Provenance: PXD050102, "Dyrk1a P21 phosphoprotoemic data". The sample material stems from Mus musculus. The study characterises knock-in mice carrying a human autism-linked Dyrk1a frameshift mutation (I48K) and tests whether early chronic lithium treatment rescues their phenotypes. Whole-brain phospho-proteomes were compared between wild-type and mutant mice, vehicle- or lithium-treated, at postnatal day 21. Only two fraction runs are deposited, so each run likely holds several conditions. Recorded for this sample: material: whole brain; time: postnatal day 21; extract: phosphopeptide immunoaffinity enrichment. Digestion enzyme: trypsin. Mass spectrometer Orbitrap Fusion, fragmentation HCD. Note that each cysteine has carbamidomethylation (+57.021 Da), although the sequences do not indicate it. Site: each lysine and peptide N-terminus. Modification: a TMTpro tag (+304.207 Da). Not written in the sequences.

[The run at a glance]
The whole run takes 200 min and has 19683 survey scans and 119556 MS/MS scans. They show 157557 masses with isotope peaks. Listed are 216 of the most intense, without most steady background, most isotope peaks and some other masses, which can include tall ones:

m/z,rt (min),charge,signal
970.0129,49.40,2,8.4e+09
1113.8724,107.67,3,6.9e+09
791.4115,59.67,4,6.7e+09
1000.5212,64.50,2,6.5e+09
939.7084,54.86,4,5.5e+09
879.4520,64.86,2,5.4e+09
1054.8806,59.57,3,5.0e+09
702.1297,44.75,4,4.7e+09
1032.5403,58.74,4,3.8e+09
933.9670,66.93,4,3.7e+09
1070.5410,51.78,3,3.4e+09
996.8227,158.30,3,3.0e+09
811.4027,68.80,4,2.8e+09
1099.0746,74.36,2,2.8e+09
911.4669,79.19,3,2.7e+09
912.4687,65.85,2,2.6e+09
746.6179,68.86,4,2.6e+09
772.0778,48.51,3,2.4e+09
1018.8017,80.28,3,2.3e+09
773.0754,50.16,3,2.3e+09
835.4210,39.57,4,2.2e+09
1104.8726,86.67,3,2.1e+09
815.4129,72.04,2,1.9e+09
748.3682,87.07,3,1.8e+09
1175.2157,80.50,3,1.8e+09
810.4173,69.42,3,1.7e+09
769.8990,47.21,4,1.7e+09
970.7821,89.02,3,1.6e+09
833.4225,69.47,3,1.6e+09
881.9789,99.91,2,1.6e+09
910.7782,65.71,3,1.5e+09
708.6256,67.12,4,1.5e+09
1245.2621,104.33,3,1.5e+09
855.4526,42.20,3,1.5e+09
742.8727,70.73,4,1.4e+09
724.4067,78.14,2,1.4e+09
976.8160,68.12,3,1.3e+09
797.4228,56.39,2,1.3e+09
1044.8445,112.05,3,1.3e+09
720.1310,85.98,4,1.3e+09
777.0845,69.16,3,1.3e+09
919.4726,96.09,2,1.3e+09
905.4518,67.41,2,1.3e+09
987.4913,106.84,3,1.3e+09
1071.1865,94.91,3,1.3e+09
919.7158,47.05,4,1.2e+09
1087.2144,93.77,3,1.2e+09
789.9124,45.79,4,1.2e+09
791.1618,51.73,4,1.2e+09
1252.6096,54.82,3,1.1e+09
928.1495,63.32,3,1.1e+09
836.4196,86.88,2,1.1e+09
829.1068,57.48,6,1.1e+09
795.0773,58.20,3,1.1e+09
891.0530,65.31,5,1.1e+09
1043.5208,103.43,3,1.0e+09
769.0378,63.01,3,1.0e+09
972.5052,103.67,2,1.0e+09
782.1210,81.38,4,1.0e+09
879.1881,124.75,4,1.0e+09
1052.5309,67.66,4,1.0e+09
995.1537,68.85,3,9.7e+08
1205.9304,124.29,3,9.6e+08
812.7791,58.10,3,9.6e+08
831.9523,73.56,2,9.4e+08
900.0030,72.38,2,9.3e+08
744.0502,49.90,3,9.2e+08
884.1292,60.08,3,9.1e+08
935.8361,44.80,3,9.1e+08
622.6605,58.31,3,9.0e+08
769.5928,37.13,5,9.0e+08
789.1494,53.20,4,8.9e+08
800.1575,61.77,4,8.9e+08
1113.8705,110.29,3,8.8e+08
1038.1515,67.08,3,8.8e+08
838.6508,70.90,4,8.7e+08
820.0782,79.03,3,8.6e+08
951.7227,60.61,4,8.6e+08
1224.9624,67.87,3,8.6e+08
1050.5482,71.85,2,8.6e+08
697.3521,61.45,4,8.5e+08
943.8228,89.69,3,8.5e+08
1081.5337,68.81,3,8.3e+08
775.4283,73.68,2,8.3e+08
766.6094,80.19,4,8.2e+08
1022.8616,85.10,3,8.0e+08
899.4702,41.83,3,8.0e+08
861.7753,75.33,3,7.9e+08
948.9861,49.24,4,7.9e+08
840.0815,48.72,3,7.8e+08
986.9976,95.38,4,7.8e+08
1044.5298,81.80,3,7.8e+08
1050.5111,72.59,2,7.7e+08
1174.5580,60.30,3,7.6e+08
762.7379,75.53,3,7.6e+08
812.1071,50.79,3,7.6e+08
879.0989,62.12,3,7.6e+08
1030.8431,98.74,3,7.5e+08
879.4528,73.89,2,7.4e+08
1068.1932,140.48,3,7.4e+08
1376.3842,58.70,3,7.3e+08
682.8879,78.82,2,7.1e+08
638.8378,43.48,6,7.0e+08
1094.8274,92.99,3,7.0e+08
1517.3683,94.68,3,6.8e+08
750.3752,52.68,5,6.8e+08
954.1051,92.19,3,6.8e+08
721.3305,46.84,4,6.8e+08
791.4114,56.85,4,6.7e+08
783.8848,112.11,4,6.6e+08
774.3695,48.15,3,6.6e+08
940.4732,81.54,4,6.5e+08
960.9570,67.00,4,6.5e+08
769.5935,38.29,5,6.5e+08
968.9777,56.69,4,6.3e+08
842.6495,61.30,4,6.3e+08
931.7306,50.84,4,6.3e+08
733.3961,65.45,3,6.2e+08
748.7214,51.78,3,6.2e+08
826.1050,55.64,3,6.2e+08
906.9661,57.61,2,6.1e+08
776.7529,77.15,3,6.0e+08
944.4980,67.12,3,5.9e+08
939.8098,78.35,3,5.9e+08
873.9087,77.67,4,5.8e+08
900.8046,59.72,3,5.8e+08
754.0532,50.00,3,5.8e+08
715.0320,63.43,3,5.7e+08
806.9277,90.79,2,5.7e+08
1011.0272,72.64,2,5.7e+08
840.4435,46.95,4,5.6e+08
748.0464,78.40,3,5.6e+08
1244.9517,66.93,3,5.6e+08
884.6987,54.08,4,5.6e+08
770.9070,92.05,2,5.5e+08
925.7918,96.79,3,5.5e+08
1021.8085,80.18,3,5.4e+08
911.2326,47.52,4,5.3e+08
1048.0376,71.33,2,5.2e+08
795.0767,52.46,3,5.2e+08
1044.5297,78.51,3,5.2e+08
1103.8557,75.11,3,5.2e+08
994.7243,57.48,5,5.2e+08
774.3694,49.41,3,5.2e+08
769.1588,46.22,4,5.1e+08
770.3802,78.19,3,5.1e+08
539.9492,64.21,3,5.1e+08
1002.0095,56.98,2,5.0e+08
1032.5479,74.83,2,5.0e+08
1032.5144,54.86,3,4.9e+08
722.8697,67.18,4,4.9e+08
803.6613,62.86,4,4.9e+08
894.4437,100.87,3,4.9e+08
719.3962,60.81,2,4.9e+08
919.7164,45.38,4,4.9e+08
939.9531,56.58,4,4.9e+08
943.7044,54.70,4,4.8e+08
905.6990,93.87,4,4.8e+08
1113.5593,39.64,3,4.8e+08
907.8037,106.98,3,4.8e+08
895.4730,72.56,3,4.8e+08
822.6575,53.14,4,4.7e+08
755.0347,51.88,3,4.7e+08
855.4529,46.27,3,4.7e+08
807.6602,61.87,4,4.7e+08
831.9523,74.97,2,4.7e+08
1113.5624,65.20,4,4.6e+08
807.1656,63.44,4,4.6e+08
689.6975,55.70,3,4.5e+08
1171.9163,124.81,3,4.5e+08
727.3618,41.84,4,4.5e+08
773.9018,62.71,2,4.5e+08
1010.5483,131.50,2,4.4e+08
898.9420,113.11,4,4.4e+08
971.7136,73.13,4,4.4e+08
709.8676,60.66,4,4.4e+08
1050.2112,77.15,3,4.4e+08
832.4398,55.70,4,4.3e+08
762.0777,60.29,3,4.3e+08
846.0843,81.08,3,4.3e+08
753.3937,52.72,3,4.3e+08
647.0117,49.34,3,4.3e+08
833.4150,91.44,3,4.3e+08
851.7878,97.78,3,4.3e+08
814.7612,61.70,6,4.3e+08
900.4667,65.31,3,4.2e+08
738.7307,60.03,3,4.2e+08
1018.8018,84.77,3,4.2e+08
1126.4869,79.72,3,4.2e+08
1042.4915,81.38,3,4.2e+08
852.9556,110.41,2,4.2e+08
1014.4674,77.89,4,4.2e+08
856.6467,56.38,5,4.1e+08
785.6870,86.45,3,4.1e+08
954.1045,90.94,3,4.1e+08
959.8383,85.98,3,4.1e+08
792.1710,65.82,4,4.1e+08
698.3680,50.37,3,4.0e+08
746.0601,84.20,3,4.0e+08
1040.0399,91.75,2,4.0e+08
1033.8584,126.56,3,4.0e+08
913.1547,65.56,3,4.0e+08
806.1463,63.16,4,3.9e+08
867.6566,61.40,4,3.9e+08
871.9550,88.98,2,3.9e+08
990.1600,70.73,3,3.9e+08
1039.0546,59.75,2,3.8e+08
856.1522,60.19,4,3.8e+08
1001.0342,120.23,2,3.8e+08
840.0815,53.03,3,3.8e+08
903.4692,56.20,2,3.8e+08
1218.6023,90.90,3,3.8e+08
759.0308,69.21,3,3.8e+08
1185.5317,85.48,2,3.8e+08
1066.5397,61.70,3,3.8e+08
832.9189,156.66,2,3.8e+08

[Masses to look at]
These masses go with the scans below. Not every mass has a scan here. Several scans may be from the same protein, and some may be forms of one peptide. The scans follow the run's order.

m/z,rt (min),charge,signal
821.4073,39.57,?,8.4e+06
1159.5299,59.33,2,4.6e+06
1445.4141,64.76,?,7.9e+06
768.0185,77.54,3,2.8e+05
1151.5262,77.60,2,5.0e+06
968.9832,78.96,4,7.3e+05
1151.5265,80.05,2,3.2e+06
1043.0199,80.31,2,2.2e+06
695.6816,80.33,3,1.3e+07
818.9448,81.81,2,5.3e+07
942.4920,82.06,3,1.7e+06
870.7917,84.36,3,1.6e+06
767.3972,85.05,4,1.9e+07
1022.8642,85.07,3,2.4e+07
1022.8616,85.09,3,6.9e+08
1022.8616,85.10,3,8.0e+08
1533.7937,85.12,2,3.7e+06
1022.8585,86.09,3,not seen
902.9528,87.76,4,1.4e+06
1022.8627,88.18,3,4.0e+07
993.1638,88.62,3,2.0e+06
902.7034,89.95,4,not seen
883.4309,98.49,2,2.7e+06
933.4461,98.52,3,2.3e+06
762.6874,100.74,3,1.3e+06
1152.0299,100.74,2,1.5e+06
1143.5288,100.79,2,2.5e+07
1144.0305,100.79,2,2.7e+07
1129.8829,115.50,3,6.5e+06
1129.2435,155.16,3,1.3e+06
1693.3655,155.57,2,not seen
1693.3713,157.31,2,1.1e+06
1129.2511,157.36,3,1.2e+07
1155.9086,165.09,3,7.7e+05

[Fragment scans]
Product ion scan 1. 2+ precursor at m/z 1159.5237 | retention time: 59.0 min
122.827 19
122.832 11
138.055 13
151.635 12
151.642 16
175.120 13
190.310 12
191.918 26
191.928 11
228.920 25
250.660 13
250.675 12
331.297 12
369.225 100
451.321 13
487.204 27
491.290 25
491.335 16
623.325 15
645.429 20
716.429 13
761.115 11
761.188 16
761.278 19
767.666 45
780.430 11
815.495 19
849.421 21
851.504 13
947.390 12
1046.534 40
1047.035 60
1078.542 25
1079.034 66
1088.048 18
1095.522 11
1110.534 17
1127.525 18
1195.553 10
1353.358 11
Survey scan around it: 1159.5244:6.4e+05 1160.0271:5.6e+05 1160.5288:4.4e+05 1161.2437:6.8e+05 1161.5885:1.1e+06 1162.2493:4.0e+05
Fragment ions: 175.120 = y1 +R, 369.225 = y3 +PP, 947.390 = y8, 780.430 = b4, 623.325 = y6-H3PO4, 849.421 = y8-H3PO4, 716.429 = b4-CH4SO, 815.495 = b5-CH4SO, 1110.534 = parent-H3PO4^2, 1127.525 = parent-CH4SO^2
Rank 1: M(+15.99)SLQVM(+15.99)DTEPEGQS(+79.97)PPR, 0.90

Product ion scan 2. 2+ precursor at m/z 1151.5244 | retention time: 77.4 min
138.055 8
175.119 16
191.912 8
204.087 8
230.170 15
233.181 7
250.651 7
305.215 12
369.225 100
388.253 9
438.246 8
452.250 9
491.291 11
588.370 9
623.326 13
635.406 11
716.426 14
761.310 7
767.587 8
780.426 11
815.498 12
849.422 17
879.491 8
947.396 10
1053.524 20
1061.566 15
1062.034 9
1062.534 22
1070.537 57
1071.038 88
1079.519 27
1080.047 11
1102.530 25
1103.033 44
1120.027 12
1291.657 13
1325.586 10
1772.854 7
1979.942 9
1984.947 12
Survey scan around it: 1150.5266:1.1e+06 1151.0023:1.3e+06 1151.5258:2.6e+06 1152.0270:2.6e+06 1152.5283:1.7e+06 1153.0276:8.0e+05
Against scan 1, this peptide measures about 16.00 Da lighter. Shared peaks include that scan's b4, y1, y3 and y8.
Fragment ions: 175.119 = y1 +R, 369.225 = y3 +PP, 947.396 = y8, 452.250 = b1 +M(+15.99), 780.426 = b4 +SLQ, 879.491 = b5 +V, 438.246 = y4-H3PO4, 623.326 = y6-H3PO4, 849.422 = y8-H3PO4, 1079.519 = y10-H3PO4, 1325.586 = y12-H3PO4, 588.370 = b3-CH4SO, 716.426 = b4-CH4SO, 815.498 = b5-CH4SO, 1061.566 = b7-CH4SO, 1291.657 = b9-CH4SO, 1102.530 = parent-H3PO4^2, 305.215 = intact tag, 1103.033 = parent-H3PO4^2 isotope
Rank 1: M(+15.99)SLQVMDTEPEGQS(+79.97)PPR, 0.99

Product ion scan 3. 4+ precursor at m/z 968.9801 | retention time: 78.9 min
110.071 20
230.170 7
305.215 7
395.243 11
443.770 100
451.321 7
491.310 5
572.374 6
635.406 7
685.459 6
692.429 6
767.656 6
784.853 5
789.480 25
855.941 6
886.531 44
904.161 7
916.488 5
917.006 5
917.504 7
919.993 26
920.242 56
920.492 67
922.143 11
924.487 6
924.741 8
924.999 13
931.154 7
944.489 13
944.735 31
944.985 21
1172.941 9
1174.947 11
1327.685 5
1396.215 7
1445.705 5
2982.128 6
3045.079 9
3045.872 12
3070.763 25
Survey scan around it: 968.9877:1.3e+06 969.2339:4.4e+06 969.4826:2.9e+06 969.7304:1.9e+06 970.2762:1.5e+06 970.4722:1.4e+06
Fragment ions: 451.321 = y1 +K, 635.406 = y3 +PS, 692.429 = y4 +G, 789.480 = y5 +P, 395.243 = y5^2, 886.531 = y6 +P, 443.770 = y6^2, 784.853 = y25^4, 944.489 = parent-H3PO4^4, 110.071 = Imm-H, 305.215 = intact tag, 944.735 = parent-H3PO4^4 isotope, 944.985 = parent-H3PO4^4 2nd isotope
Rank 1: KES(+79.97)LSES(+79.97)RDLDGSYDQLTGHPPGPSK, 0.10; KES(+79.97)LSESRDLDGS(+79.97)YDQLTGHPPGPSK, 0.05; KES(+79.97)LS(+79.97)ESRDLDGSYDQLTGHPPGPSK, 0.05; KESLS(+79.97)ES(+79.97)RDLDGSYDQLTGHPPGPSK, 0.05
Same sequence; the site is what is uncertain.

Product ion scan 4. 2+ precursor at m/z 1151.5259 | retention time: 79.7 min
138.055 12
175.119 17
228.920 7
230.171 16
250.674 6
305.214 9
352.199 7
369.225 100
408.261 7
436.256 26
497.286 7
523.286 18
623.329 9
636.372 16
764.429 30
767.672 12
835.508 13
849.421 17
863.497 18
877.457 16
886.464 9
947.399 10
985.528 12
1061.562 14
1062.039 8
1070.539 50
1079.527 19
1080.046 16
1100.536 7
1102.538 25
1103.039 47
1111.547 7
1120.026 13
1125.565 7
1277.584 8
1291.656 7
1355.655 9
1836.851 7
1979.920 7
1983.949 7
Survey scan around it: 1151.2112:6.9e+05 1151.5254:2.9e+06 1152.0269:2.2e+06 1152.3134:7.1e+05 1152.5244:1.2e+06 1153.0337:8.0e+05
Same precursor as scan 2, but 2 min later. A modification may sit on another residue here, which would move the fragments between the two sites. The peaks in common include scan 2's y1, y3 and y8.
Fragment ions: 175.119 = y1 +R, 369.225 = y3 +PP, 947.399 = y8, 436.256 = b1 +M, 523.286 = b2 +S, 636.372 = b3 +L, 764.429 = b4 +Q, 863.497 = b5 +V, 1125.565 = b7 +M(+15.99)D, 1355.655 = b9 +TE, 352.199 = y3-NH3, 623.329 = y6-H3PO4, 849.421 = y8-H3PO4, 1061.562 = b7-CH4SO, 1291.656 = b9-CH4SO, 408.261 = a1, 835.508 = a5, 1102.538 = parent-H3PO4^2, 305.214 = intact tag, 1103.039 = parent-H3PO4^2 isotope
Rank 1: MSLQVM(+15.99)DTEPEGQS(+79.97)PPR, 0.99

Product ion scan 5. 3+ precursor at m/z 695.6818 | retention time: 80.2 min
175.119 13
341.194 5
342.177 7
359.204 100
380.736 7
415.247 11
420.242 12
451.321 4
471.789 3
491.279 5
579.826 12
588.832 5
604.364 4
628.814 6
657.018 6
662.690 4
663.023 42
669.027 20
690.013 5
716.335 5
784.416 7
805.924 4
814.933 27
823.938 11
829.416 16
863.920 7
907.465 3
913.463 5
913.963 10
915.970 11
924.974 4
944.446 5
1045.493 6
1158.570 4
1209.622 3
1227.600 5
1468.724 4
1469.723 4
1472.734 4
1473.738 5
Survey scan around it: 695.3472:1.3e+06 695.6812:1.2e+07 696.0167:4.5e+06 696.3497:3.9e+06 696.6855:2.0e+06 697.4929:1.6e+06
Fragment ions: 175.119 = y1 +R, 359.204 = y3 +PS, 716.335 = y6 +NQD, 829.416 = y7 +L, 944.446 = y8 +D, 1045.493 = y9 +T, 1158.570 = y10 +L, 420.242 = b1 +D, 491.279 = b2 +A, 604.364 = b3 +L, 380.736 = b4^2 +R, 628.814 = b8^2, 863.920 = b12^2, 341.194 = y3-H2O, 342.177 = y3-NH3, 1227.600 = y11-H3PO4, 784.416 = y14-H3PO4^2, 415.247 = b5-H3PO4^2, 471.789 = b6-H3PO4^2, 579.826 = b8-H3PO4^2, 814.933 = b12-H3PO4^2, 663.023 = parent-H3PO4^3, 690.013 = parent-NH3^3
Rank 1: DALRS(+79.97)LTDLNQDPSR, 0.99

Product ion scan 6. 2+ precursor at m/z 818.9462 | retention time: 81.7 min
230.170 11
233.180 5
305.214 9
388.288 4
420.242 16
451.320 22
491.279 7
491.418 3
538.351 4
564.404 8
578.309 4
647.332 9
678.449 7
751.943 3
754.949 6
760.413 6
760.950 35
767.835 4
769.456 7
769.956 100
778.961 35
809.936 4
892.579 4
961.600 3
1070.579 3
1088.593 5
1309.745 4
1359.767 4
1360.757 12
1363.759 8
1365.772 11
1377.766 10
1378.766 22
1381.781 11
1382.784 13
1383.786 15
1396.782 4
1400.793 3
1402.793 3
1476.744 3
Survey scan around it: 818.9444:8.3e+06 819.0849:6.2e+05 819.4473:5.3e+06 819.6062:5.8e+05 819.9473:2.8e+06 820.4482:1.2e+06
Fragment ions: 451.320 = y1 +K, 564.404 = y2 +L, 678.449 = y3 +N, 892.579 = y5 +LT, 420.242 = b1 +D, 491.279 = b2 +A, 578.309 = b3 +S, 961.600 = y6-H3PO4, 647.332 = b4-H3PO4, 760.413 = b5-H3PO4, 1088.593 = b8-H3PO4, 769.956 = parent-H3PO4^2, 809.936 = parent-H2O^2, 305.214 = intact tag
Rank 1: DASS(+79.97)LTNLK, 0.98

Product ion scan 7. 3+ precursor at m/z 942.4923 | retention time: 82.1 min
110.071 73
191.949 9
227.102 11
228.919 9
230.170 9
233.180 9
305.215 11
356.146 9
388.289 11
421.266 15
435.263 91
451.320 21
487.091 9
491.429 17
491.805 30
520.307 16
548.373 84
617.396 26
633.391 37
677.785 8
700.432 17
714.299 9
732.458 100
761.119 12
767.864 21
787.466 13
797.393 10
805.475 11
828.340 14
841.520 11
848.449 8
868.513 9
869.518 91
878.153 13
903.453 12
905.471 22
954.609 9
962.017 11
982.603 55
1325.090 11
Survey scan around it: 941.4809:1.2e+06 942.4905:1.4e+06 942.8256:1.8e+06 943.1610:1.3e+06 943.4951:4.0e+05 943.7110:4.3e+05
Fragment ions: 451.320 = y1 +K, 548.373 = y2 +P, 903.453 = y5 +STS(+79.97), 520.307 = b2 +SQ, 633.391 = b3 +L, 732.458 = b4 +V, 869.518 = b5 +H, 435.263 = b5^2, 982.603 = b6 +I, 491.805 = b6^2, 848.449 = b12^2, 905.471 = b13^2 +N, 962.017 = b14^2 +I, 617.396 = y3-H3PO4, 805.475 = y5-H3PO4, 841.520 = a5, 954.609 = a6, 227.102 = internal-PE, 356.146 = internal-PEE, 714.299 = internal-PEETQE, 110.071 = Imm-H, 305.215 = intact tag
Rank 1: SQLVHIPEETQENISTS(+79.97)PK, 0.98

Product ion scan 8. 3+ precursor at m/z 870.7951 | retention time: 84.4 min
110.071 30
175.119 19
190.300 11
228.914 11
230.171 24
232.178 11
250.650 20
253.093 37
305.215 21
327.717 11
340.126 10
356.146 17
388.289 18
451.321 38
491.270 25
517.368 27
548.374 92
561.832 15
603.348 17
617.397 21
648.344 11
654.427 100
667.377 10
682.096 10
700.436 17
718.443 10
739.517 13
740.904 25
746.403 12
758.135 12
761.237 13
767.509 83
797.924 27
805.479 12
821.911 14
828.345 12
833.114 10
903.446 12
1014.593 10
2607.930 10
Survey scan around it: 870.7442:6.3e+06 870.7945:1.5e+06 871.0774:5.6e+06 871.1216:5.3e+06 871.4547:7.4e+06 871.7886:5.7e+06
Relative to scan 7, the neutral mass is about 215.09 Da lighter. Shared peaks include scan 7's y1, y2 and y5. Shifted by that mass, divided by the ion's charge: scan 7's b4 to 517.368 (b2 here), b5 to 654.427 (b3 here), b5^2 to 327.717 (b3^2 here), b6 to 767.509 (b4 here), b12^2 to 740.904 (b10^2 here).
Fragment ions: 451.321 = y1 +K, 548.374 = y2 +P, 903.446 = y5 +STS(+79.97), 517.368 = b2 +LV, 654.427 = b3 +H, 327.717 = b3^2, 767.509 = b4 +I, 561.832 = b7^2 +PEE, 740.904 = b10^2 +TQE, 797.924 = b11^2 +N, 617.397 = y3-H3PO4, 718.443 = y4-H3PO4, 805.479 = y5-H3PO4, 603.348 = b8-H2O^2, 667.377 = b9-H2O^2, 739.517 = a4, 356.146 = internal-PEE, 110.071 = Imm-H, 305.215 = intact tag
Rank 1: LVHIPEETQENISTS(+79.97)PK, 0.98

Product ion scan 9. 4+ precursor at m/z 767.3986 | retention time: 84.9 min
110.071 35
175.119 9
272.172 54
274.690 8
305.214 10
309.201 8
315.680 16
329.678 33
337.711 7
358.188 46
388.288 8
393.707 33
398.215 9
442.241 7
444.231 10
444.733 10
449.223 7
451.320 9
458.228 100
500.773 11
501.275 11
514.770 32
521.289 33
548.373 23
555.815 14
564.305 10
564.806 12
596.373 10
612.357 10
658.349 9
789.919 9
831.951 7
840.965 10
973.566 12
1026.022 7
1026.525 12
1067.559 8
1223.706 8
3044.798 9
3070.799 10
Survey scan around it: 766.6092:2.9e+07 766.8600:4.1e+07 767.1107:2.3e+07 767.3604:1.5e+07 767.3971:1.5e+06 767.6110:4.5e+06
Relative to scan 7, the neutral mass is about 241.11 Da heavier. Shared peaks include scan 7's y1 and y2. Shifted by that mass, divided by the ion's charge: that scan's b4 to 973.566 (b7 here), b5^2 to 555.815 (b8^2 here), b6 to 1223.706 (b9 here), b6^2 to 612.357 (b9^2 here), b13^2 to 1026.022 (b16^2 here).
Fragment ions: 451.320 = y1 +K, 548.373 = y2 +P, 274.690 = y2^2, 358.188 = y3^2 +S(+79.97), 973.566 = b7, 555.815 = b8^2 +H, 1223.706 = b9 +I, 612.357 = b9^2, 789.919 = b12^2 +PEE, 1026.022 = b16^2, 309.201 = y3-H3PO4^2, 110.071 = Imm-H, 305.214 = intact tag, 1026.525 = b16^2 isotope
Rank 1: PGSSQLVHIPEETQENISTS(+79.97)PK, 0.85

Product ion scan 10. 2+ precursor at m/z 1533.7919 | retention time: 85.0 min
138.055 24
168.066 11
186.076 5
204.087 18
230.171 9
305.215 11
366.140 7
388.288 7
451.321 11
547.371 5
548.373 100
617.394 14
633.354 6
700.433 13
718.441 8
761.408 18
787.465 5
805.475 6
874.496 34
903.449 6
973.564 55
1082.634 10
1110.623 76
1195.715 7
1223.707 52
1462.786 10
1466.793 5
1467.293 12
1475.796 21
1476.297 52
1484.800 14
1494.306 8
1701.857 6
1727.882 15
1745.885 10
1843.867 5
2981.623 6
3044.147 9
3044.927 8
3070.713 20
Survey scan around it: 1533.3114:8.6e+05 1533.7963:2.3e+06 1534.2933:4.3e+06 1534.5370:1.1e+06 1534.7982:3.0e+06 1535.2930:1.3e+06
Same neutral mass as scan 9, at another charge and at about the same time. Recurring here: that scan's b7, b9, y1 and y2.
Fragment ions: 451.321 = y1 +K, 548.373 = y2 +P, 903.449 = y5 +STS(+79.97), 1843.867 = y13, 633.354 = b4, 761.408 = b5 +Q, 874.496 = b6 +L, 973.564 = b7 +V, 1110.623 = b8 +H, 1223.707 = b9 +I, 617.394 = y3-H3PO4, 718.441 = y4-H3PO4, 805.475 = y5-H3PO4, 1745.885 = y13-H3PO4, 1082.634 = a8, 1195.715 = a9, 1484.800 = parent-H3PO4^2, 305.215 = intact tag
Rank 1: PGSSQLVHIPEETQENISTS(+79.97)PK, 0.98

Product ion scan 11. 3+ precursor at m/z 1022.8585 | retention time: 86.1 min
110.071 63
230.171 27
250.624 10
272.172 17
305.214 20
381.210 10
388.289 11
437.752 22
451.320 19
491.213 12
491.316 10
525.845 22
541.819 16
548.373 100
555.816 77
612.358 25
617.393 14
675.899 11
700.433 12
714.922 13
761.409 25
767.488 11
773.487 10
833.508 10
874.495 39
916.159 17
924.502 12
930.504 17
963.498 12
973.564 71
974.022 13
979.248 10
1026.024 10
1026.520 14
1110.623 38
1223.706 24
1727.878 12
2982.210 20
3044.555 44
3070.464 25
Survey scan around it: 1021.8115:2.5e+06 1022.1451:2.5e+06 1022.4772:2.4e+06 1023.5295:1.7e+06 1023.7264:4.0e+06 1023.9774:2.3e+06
Same neutral mass as scan 9, at another charge. The peaks in common include scan 9's b7, b8^2, b9, b9^2, b16^2, y1 and y2.
Fragment ions: 451.320 = y1 +K, 548.373 = y2 +P, 761.409 = b5, 874.495 = b6 +L, 973.564 = b7 +V, 1110.623 = b8 +H, 555.816 = b8^2, 1223.706 = b9 +I, 612.358 = b9^2, 1026.024 = b16^2, 617.393 = y3-H3PO4, 110.071 = Imm-H, 305.214 = intact tag, 1026.520 = b16^2 isotope
Rank 1: PGSSQLVHIPEETQENISTS(+79.97)PK, 0.85

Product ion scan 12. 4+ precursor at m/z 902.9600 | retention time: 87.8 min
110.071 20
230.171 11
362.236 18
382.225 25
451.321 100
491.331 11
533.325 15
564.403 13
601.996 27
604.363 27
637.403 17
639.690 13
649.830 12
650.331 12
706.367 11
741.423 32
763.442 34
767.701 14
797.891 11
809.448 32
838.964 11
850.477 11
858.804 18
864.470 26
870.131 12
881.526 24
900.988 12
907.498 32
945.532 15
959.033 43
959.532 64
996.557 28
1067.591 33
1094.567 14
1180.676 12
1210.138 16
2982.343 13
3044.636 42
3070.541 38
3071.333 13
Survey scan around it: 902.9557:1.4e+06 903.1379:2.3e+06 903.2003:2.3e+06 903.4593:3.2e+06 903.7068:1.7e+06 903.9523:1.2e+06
Fragment ions: 451.321 = y1 +K, 637.403 = y2 +W, 533.325 = b2 +VE, 604.363 = b3 +A, 741.423 = b4 +H, 763.442 = y4-H3PO4, 382.225 = y4-H3PO4^2, 850.477 = y5-H3PO4, 907.498 = y6-H3PO4, 797.891 = y13-H3PO4^2, 110.071 = Imm-H
Rank 1: VEAHPENNRPIIQIPSSTEGEGSGS(+79.97)WK as its M+1 isotope, 0.85

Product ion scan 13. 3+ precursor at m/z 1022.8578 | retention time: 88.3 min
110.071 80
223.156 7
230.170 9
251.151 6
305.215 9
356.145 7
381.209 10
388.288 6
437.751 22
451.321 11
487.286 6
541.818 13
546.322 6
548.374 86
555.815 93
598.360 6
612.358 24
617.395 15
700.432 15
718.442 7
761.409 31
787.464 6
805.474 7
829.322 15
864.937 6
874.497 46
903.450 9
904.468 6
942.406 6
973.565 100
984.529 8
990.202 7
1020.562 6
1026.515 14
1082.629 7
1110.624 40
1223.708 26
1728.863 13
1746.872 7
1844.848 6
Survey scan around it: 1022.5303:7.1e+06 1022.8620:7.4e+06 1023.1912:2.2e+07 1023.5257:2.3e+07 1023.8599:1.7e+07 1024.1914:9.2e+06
Same precursor as scan 11, but 2 min later. The peaks in common include that scan's b6, b7, b8, b8^2, b9, b9^2, y1 and y2.
Fragment ions: 451.321 = y1 +K, 548.374 = y2 +P, 903.450 = y5 +STS(+79.97), 546.322 = b3 +PGS, 761.409 = b5 +SQ, 874.497 = b6 +L, 973.565 = b7 +V, 1110.624 = b8 +H, 555.815 = b8^2, 1223.708 = b9 +I, 612.358 = b9^2, 617.395 = y3-H3PO4, 718.442 = y4-H3PO4, 805.474 = y5-H3PO4, 1082.629 = a8, 990.202 = parent-H3PO4^3, 223.156 = internal-HI-CO, 251.151 = internal-HI, 356.145 = internal-PEE, 110.071 = Imm-H, 305.215 = intact tag
Rank 1: PGSSQLVHIPEETQENISTS(+79.97)PK, 0.98

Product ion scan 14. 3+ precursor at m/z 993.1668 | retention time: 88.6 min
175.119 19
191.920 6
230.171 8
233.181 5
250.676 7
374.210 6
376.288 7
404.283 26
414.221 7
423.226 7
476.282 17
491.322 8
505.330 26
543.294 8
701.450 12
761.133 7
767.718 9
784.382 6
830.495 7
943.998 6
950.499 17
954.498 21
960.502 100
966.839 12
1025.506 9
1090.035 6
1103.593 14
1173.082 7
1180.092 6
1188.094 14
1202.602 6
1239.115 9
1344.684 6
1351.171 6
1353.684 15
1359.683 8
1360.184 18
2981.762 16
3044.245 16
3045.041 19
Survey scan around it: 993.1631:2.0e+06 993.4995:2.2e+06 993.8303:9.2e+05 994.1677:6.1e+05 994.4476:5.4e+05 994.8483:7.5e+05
Fragment ions: 175.119 = y1 +R, 476.282 = y4 +STL, 374.210 = y6^2 +RD, 404.283 = b1 +V, 505.330 = b2 +T, 701.450 = b4 +PV, 830.495 = b5 +E, 1103.593 = b8 +GSE, 1025.506 = y20-H3PO4^2, 1090.035 = y21-H3PO4^2, 1188.094 = y23-H3PO4^2, 1202.602 = b21-H3PO4^2, 376.288 = a1, 960.502 = parent-H3PO4^3
Rank 1: VTPVEGSEIGSETLSVSSS(+79.97)RDSTLR, 0.20; VTPVEGSEIGSETLSVS(+79.97)SSRDSTLR, 0.15; VTPVEGSEIGSETLSVSS(+79.97)SRDSTLR, 0.15; VTPVEGSEIGSETLS(+79.97)VSSSRDSTLR, 0.15
Same sequence; the site is what is uncertain.

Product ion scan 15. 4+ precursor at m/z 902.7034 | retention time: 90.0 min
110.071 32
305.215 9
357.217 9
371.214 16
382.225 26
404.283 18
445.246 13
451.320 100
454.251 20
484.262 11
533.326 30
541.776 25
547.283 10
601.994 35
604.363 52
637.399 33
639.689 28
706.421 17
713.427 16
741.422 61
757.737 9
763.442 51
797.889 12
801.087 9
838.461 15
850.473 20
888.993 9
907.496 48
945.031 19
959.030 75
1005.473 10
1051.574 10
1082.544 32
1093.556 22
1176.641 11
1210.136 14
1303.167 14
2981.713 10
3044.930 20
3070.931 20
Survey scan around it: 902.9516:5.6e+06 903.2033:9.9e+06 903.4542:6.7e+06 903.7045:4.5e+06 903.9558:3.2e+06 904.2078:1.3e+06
Fragment ions: 451.320 = y1 +K, 637.399 = y2 +W, 1005.473 = y6, 404.283 = b1 +V, 533.326 = b2 +E, 604.363 = b3 +A, 741.422 = b4 +H, 371.214 = b4^2, 484.262 = b6^2 +PE, 706.421 = y3-H3PO4, 763.442 = y4-H3PO4, 382.225 = y4-H3PO4^2, 850.473 = y5-H3PO4, 907.496 = y6-H3PO4, 454.251 = y6-H3PO4^2, 1093.556 = y8-H3PO4, 547.283 = y8-H3PO4^2, 797.889 = y13-H3PO4^2, 713.427 = a4, 110.071 = Imm-H, 305.215 = intact tag
Rank 1: VEAHPENNRPIIQIPSSTEGEGSGS(+79.97)WK, 0.98

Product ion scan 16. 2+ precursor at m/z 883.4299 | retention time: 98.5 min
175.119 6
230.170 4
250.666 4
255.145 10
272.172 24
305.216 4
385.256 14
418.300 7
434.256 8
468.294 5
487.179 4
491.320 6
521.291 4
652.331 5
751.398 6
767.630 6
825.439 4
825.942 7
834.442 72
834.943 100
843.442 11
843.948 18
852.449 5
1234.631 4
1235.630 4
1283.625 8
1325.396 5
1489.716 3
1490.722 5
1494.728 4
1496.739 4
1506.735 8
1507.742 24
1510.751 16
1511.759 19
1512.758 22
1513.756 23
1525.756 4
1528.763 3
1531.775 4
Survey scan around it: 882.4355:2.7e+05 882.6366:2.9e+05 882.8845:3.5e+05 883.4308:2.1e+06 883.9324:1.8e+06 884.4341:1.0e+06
Fragment ions: 175.119 = y1 +R, 272.172 = y2 +P, 385.256 = y3 +L, 434.256 = b1 +E, 521.291 = b2 +S, 652.331 = b3 +M, 751.398 = b4 +V, 852.449 = b5 +T, 255.145 = y2-NH3, 468.294 = y4-H3PO4, 1234.631 = y11-H3PO4, 1283.625 = b9-H3PO4, 834.442 = parent-H3PO4^2, 305.216 = intact tag, 834.943 = parent-H3PO4^2 isotope, 1235.630 = y11-H3PO4 isotope
Rank 1: ESMVTFSNT(+79.97)LPR, 0.85; ESMVTFS(+79.97)NTLPR, 0.15
Same sequence; the site is what is uncertain.

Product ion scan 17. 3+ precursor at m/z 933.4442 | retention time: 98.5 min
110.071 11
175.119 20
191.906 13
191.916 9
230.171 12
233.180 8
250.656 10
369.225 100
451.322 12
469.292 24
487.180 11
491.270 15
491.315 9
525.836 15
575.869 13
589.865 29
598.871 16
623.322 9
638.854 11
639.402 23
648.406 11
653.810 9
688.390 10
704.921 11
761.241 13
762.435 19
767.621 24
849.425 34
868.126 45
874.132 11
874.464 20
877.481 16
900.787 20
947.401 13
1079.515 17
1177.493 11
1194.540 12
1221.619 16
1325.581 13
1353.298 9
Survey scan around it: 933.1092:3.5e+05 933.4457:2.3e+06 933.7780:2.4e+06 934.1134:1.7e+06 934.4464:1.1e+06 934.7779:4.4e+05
Against scan 1, the neutral mass is about 480.28 Da heavier. The peaks in common include scan 1's y1, y3 and y8.
Fragment ions: 175.119 = y1 +R, 369.225 = y3 +PP, 947.401 = y8, 1177.493 = y10 +TE, 638.854 = b5^2, 688.390 = b6^2 +V, 623.322 = y6-H3PO4, 849.425 = y8-H3PO4, 1079.515 = y10-H3PO4, 1194.540 = y11-H3PO4, 1325.581 = y12-H3PO4, 469.292 = b3-H3PO4^2, 525.836 = b4-H3PO4^2, 589.865 = b5-H3PO4^2, 639.402 = b6-H3PO4^2, 704.921 = b7-H3PO4^2, 762.435 = b8-H3PO4^2, 877.481 = b10-H3PO4^2, 900.787 = parent-H3PO4^3
Rank 1: KMS(+79.97)LQVMDTEPEGQS(+79.97)PPR, 0.99

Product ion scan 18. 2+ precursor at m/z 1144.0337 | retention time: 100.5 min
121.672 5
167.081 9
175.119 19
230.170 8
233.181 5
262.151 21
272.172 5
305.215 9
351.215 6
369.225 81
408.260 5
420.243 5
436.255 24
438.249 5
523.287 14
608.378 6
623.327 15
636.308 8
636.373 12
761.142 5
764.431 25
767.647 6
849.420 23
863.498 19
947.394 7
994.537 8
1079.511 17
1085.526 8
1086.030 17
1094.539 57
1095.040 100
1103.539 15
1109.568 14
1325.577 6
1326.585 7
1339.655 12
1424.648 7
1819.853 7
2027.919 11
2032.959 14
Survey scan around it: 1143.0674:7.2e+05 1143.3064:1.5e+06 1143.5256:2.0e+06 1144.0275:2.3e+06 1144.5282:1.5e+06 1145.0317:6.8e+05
Fragment ions: 175.119 = y1 +R, 272.172 = y2 +P, 369.225 = y3 +P, 947.394 = y8, 436.255 = b1 +M, 523.287 = b2 +S, 636.373 = b3 +L, 764.431 = b4 +Q, 863.498 = b5 +V, 994.537 = b6 +M, 1109.568 = b7 +D, 1339.655 = b9 +TE, 351.215 = y3-H2O, 438.249 = y4-H3PO4, 623.327 = y6-H3PO4, 849.420 = y8-H3PO4, 1079.511 = y10-H3PO4, 1325.577 = y12-H3PO4, 1424.648 = y13-H3PO4, 1819.853 = b14-H3PO4, 408.260 = a1, 608.378 = a3, 1094.539 = parent-H3PO4^2, 305.215 = intact tag, 1095.040 = parent-H3PO4^2 isotope, 1326.585 = y12-H3PO4 isotope
Rank 1: MSLQVMDTEPEGQS(+79.97)PPR as its M+1 isotope, 0.99

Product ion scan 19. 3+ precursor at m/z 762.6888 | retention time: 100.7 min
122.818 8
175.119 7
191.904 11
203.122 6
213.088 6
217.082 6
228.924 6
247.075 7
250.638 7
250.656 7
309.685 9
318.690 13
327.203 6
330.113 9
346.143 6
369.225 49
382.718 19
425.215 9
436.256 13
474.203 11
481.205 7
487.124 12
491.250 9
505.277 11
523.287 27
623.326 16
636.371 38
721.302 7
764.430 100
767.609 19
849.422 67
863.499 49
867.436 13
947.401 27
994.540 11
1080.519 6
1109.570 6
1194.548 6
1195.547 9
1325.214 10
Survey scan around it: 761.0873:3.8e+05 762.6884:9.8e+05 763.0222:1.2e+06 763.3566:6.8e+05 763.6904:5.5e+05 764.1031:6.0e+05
Relative to scan 2, this peptide measures about 15.99 Da lighter. The peaks in common include scan 2's y1, y3 and y8. Shifted by that mass: that scan's b1 to 436.256, b4 to 764.430, b5 to 863.499.
Fragment ions: 175.119 = y1 +R, 369.225 = y3 +PP, 721.302 = y6 +GQS(+79.97), 947.401 = y8 +PE, 474.203 = y8^2, 436.256 = b1 +M, 523.287 = b2 +S, 636.371 = b3 +L, 764.430 = b4 +Q, 863.499 = b5 +V, 994.540 = b6 +M, 1109.570 = b7 +D, 623.326 = y6-H3PO4, 849.422 = y8-H3PO4, 425.215 = y8-H3PO4^2, 1194.548 = y11-H3PO4, 505.277 = b2-H2O, 217.082 = internal-DT, 247.075 = internal-MD, 346.143 = internal-VMD
Rank 1: MSLQVMDTEPEGQS(+79.97)PPR, 0.99

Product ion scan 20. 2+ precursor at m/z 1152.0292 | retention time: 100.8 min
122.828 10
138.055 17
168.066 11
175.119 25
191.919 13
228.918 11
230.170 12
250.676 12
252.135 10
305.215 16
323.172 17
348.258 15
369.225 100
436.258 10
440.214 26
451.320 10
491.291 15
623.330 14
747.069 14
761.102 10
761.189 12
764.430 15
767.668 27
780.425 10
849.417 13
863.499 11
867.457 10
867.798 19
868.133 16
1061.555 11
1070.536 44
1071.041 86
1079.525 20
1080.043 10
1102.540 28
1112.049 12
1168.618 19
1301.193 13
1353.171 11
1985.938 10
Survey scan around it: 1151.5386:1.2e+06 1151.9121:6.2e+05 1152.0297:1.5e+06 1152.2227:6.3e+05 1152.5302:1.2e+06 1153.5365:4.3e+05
Fragment ions: 175.119 = y1 +R, 369.225 = y3 +PP, 436.258 = b1 +M, 764.430 = b4 +SLQ, 863.499 = b5 +V, 623.330 = y6-H3PO4, 849.417 = y8-H3PO4, 1102.540 = parent-H3PO4^2, 305.215 = intact tag
Rank 1: MSLQVM(+15.99)DTEPEGQS(+79.97)PPR as its M+1 isotope, 0.95

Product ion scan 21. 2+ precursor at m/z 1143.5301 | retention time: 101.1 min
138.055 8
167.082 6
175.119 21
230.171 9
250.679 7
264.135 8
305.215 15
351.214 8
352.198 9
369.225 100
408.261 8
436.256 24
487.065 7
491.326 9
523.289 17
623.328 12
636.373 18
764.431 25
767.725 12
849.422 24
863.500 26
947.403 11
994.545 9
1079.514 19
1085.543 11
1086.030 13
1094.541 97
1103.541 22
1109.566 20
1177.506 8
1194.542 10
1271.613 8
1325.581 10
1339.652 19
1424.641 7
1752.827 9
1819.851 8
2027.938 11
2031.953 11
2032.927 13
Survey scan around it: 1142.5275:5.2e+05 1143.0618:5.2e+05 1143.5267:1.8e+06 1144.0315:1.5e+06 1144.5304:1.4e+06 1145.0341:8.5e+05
The same neutral mass as scan 19, in a different charge state and at about the same time. The peaks in common include that scan's b3, b4, b5, b6, b7, y1, y3 and y8.
Fragment ions: 175.119 = y1 +R, 369.225 = y3 +PP, 947.403 = y8, 436.256 = b1 +M, 523.289 = b2 +S, 636.373 = b3 +L, 764.431 = b4 +Q, 863.500 = b5 +V, 994.545 = b6 +M, 1109.566 = b7 +D, 1339.652 = b9 +TE, 351.214 = y3-H2O, 352.198 = y3-NH3, 623.328 = y6-H3PO4, 849.422 = y8-H3PO4, 1079.514 = y10-H3PO4, 1194.542 = y11-H3PO4, 1325.581 = y12-H3PO4, 1424.641 = y13-H3PO4, 1752.827 = y16-H3PO4, 1819.851 = b14-H3PO4, 408.261 = a1, 1094.541 = parent-H3PO4^2, 305.215 = intact tag
Rank 1: MSLQVMDTEPEGQS(+79.97)PPR, 0.99

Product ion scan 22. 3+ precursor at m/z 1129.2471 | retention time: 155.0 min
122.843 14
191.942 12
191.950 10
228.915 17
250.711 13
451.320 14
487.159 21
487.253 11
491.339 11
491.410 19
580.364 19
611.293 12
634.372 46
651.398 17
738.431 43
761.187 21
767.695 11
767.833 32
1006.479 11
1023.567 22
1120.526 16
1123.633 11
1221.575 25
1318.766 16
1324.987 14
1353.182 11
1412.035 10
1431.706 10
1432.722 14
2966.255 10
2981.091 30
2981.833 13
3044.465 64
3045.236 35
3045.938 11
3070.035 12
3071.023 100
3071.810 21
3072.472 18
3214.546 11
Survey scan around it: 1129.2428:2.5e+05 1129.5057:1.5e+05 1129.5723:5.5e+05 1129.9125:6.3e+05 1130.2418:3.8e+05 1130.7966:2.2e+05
Fragment ions: 451.320 = y1 +K, 580.364 = y2 +E, 651.398 = y3 +A, 738.431 = y4 +S, 1023.567 = y7 +DGI, 1318.766 = y10 +PVV, 634.372 = b3 +SLE, 1006.479 = b6 +PCD, 1120.526 = b7 +N, 1221.575 = b8 +T, 1431.706 = b10 +PI, 487.159 = internal-PCDN, 1432.722 = b10 isotope
Rank 1: SLEPCDNTPIIDNIT(+79.97)PVVDGISAEK, 0.90

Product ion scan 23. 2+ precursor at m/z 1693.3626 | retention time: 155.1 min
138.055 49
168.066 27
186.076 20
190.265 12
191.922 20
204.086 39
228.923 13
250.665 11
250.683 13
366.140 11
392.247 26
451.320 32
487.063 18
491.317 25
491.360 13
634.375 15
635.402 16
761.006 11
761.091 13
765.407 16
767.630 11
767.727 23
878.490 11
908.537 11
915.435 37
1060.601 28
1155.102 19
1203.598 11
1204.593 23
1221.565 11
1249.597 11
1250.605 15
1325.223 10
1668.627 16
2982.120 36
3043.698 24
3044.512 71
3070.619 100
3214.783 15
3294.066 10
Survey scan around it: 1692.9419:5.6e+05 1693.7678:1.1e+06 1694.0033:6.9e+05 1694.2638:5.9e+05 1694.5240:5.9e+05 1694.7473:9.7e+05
The same neutral mass as scan 22, in a different charge state and at about the same time. Shared peaks include that scan's b3, b8 and y1.
Fragment ions: 451.320 = y1 +K, 908.537 = y6, 392.247 = b1 +S, 634.375 = b3 +LE, 1221.565 = b8
Rank 1: SLEPCDNTPIIDNIT(+79.97)PVVDGISAEK, 0.50; SLEPCDNT(+79.97)PIIDNITPVVDGISAEK, 0.05
Same sequence; the site is what is uncertain.

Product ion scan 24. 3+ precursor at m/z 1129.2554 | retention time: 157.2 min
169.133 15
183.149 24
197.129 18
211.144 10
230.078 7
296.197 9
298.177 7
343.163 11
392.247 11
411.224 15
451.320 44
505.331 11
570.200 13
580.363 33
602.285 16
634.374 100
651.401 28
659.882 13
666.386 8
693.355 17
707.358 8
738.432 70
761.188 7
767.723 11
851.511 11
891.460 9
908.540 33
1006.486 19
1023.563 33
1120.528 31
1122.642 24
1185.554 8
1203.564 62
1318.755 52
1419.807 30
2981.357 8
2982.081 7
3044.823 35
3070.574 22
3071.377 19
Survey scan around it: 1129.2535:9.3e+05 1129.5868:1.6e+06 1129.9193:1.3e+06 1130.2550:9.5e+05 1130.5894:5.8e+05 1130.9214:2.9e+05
Same precursor as scan 22, but 2 min later. A modification may sit on another residue here, which would move the fragments between the two sites. Recurring here: that scan's b6, b7, y1, y2, y3, y4, y7 and y10.
Fragment ions: 451.320 = y1 +K, 580.363 = y2 +E, 651.401 = y3 +A, 738.432 = y4 +S, 851.511 = y5 +I, 908.540 = y6 +G, 1023.563 = y7 +D, 1122.642 = y8 +V, 1318.755 = y10 +PV, 659.882 = y10^2, 1419.807 = y11 +T, 392.247 = b1 +S, 505.331 = b2 +L, 634.374 = b3 +E, 891.460 = b5 +PC, 1006.486 = b6 +D, 1120.528 = b7 +N, 1203.564 = b8-H3PO4, 169.133 = internal-PV-CO, 183.149 = internal-PI-CO, 197.129 = internal-PV, 211.144 = internal-PI, 230.078 = internal-DN, 296.197 = internal-PVV, 298.177 = internal-TPV, 343.163 = internal-IDN, 411.224 = internal-PVVD, 666.386 = internal-PIIDNI
Rank 1: SLEPCDNT(+79.97)PIIDNITPVVDGISAEK, 0.90

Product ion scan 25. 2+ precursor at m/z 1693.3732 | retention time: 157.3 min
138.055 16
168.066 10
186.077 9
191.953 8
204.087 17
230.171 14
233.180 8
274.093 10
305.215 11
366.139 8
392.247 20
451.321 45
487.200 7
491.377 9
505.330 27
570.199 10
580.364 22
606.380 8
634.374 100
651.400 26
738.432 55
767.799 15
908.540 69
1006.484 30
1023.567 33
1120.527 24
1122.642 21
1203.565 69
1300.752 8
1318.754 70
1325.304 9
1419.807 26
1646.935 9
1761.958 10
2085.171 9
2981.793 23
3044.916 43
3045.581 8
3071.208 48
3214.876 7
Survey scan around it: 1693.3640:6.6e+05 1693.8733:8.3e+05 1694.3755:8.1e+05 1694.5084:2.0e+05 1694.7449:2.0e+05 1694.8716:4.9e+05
The same neutral mass as scan 22, at another charge, but 2 min later. A modification may sit on another residue here, which would move the fragments between the two sites. The peaks in common include that scan's b6, b7, y1, y2, y3, y4, y7 and y10.
Fragment ions: 451.321 = y1 +K, 580.364 = y2 +E, 651.400 = y3 +A, 738.432 = y4 +S, 908.540 = y6 +GI, 1023.567 = y7 +D, 1122.642 = y8 +V, 1318.754 = y10 +PV, 1419.807 = y11 +T, 1646.935 = y13 +NI, 1761.958 = y14 +D, 2085.171 = y17 +PII, 392.247 = b1 +S, 505.330 = b2 +L, 634.374 = b3 +E, 1006.484 = b6 +PCD, 1120.527 = b7 +N, 1300.752 = y10-H2O, 1203.565 = b8-H3PO4, 606.380 = a3, 305.215 = intact tag
Rank 1: SLEPCDNT(+79.97)PIIDNITPVVDGISAEK, 0.99

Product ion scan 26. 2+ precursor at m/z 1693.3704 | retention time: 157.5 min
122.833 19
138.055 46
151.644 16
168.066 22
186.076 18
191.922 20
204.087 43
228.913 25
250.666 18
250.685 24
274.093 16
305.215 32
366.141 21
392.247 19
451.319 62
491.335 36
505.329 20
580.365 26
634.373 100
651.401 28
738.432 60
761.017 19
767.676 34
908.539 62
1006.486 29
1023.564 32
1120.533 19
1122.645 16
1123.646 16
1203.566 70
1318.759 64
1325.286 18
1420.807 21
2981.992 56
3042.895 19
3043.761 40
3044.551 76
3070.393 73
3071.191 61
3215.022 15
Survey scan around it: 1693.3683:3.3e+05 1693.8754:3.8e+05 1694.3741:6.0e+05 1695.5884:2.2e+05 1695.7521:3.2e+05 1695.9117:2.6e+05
Same precursor as scan 25 and at about the same time. Recurring here: that scan's y1, y2, y3, y4, y6, y7, y8 and y10.
Fragment ions: 451.319 = y1 +K, 580.365 = y2 +E, 651.401 = y3 +A, 738.432 = y4 +S, 908.539 = y6 +GI, 1023.564 = y7 +D, 1122.645 = y8 +V, 1318.759 = y10 +PV, 392.247 = b1 +S, 505.329 = b2 +L, 634.373 = b3 +E, 1006.486 = b6 +PCD, 1120.533 = b7 +N, 1203.566 = b8-H3PO4, 305.215 = intact tag, 1123.646 = y8 isotope
Rank 1: SLEPCDNT(+79.97)PIIDNITPVVDGISAEK, 0.80; SLEPCDNTPIIDNIT(+79.97)PVVDGISAEK, 0.15
Same sequence; the site is what is uncertain.

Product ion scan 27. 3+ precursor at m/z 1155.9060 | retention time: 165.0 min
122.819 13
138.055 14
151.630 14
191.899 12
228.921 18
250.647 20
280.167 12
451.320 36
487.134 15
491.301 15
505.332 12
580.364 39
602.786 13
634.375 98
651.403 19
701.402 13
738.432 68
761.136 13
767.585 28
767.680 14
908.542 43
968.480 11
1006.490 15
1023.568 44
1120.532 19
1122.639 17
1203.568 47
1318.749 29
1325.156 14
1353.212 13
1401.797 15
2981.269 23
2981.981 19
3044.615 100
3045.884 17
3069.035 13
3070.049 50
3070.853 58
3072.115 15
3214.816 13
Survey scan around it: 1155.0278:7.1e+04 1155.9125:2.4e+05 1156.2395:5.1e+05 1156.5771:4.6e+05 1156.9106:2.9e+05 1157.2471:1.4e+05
Against scan 24, this peptide measures about 79.95 Da heavier. Shared peaks include scan 24's y1, y2, y3, y4, y6, y7, y8 and y10.
Fragment ions: 451.320 = y1 +K, 580.364 = y2 +E, 651.403 = y3 +A, 738.432 = y4 +S, 908.542 = y6 +GI, 1023.568 = y7 +D, 1122.639 = y8 +V, 1318.749 = y10 +PV, 505.332 = b2 +SL, 634.375 = b3 +E, 1006.490 = b6 +PCD, 1120.532 = b7 +N, 1401.797 = y11-H3PO4, 701.402 = y11-H3PO4^2, 1203.568 = b8-H3PO4
Rank 1: SLEPCDNT(+79.97)PIIDNIT(+79.97)PVVDGISAEK, 0.99

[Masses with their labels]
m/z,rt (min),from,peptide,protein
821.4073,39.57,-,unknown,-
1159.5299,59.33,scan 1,M(+15.99)SLQVM(+15.99)DTEPEGQS(+79.97)PPR,Plppr4
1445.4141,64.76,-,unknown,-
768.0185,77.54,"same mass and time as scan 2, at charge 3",M(+15.99)SLQVMDTEPEGQS(+79.97)PPR,Plppr4
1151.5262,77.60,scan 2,M(+15.99)SLQVMDTEPEGQS(+79.97)PPR,Plppr4
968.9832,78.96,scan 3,KES(+79.97)LSES(+79.97)RDLDGSYDQLTGHPPGPSK (only a guess),"Kcnip2, if the peptide is right"
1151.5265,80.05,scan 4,MSLQVM(+15.99)DTEPEGQS(+79.97)PPR,Plppr4
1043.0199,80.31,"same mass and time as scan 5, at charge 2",DALRS(+79.97)LTDLNQDPSR,Plppr4
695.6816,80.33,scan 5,DALRS(+79.97)LTDLNQDPSR,Plppr4
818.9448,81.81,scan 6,DASS(+79.97)LTNLK,Plppr4
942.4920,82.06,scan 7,SQLVHIPEETQENISTS(+79.97)PK,Plppr4
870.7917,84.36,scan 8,LVHIPEETQENISTS(+79.97)PK,Plppr4
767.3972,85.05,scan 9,PGSSQLVHIPEETQENISTS(+79.97)PK,Plppr4
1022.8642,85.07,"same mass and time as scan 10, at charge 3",PGSSQLVHIPEETQENISTS(+79.97)PK,Plppr4
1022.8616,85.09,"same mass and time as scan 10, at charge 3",PGSSQLVHIPEETQENISTS(+79.97)PK,Plppr4
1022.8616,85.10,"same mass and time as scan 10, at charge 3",PGSSQLVHIPEETQENISTS(+79.97)PK,Plppr4
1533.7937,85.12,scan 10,PGSSQLVHIPEETQENISTS(+79.97)PK,Plppr4
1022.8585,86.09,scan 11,PGSSQLVHIPEETQENISTS(+79.97)PK,Plppr4
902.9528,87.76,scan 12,VEAHPENNRPIIQIPSSTEGEGSGS(+79.97)WK as its M+1 isotope,Plppr4
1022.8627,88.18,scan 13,PGSSQLVHIPEETQENISTS(+79.97)PK,Plppr4
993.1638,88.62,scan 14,VTPVEGSEIGSETLSVSSS(+79.97)RDSTLR (only a guess),"Plppr4, if the peptide is right"
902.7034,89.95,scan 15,VEAHPENNRPIIQIPSSTEGEGSGS(+79.97)WK,Plppr4
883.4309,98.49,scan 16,ESMVTFSNT(+79.97)LPR (site uncertain),Plppr4
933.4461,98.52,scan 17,KMS(+79.97)LQVMDTEPEGQS(+79.97)PPR,Plppr4
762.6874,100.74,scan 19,MSLQVMDTEPEGQS(+79.97)PPR,Plppr4
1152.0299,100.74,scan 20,MSLQVM(+15.99)DTEPEGQS(+79.97)PPR as its M+1 isotope,Plppr4
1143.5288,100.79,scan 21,MSLQVMDTEPEGQS(+79.97)PPR,Plppr4
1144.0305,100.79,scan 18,MSLQVMDTEPEGQS(+79.97)PPR as its M+1 isotope,Plppr4
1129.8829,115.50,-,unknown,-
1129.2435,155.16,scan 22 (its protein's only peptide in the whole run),SLEPCDNTPIIDNIT(+79.97)PVVDGISAEK,Kif5c (rests on one peptide)
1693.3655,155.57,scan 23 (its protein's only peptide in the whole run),SLEPCDNTPIIDNIT(+79.97)PVVDGISAEK (uncertain),"Kif5c, if the peptide is right (rests on one peptide)"
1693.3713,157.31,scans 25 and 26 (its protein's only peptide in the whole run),SLEPCDNT(+79.97)PIIDNITPVVDGISAEK,Kif5c (rests on one peptide)
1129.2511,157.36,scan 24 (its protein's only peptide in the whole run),SLEPCDNT(+79.97)PIIDNITPVVDGISAEK,Kif5c (rests on one peptide)
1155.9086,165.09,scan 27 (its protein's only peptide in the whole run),SLEPCDNT(+79.97)PIIDNIT(+79.97)PVVDGISAEK,Kif5c (rests on one peptide)

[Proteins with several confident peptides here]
- Scans 1, 2, 4, 5, 6, 7, 8, 9, 10, 11, 12, 13, 15, 16, 17, 18, 19, 20 and 21: 9 peptides of Phospholipid phosphatase-related protein type 4 (Plppr4, Q7TME0). These scans cover residues 343-357, 383-391, 409-420, 460-477, 530-551 and 625-651 of its 766 residues. Scan 14 may belong here too.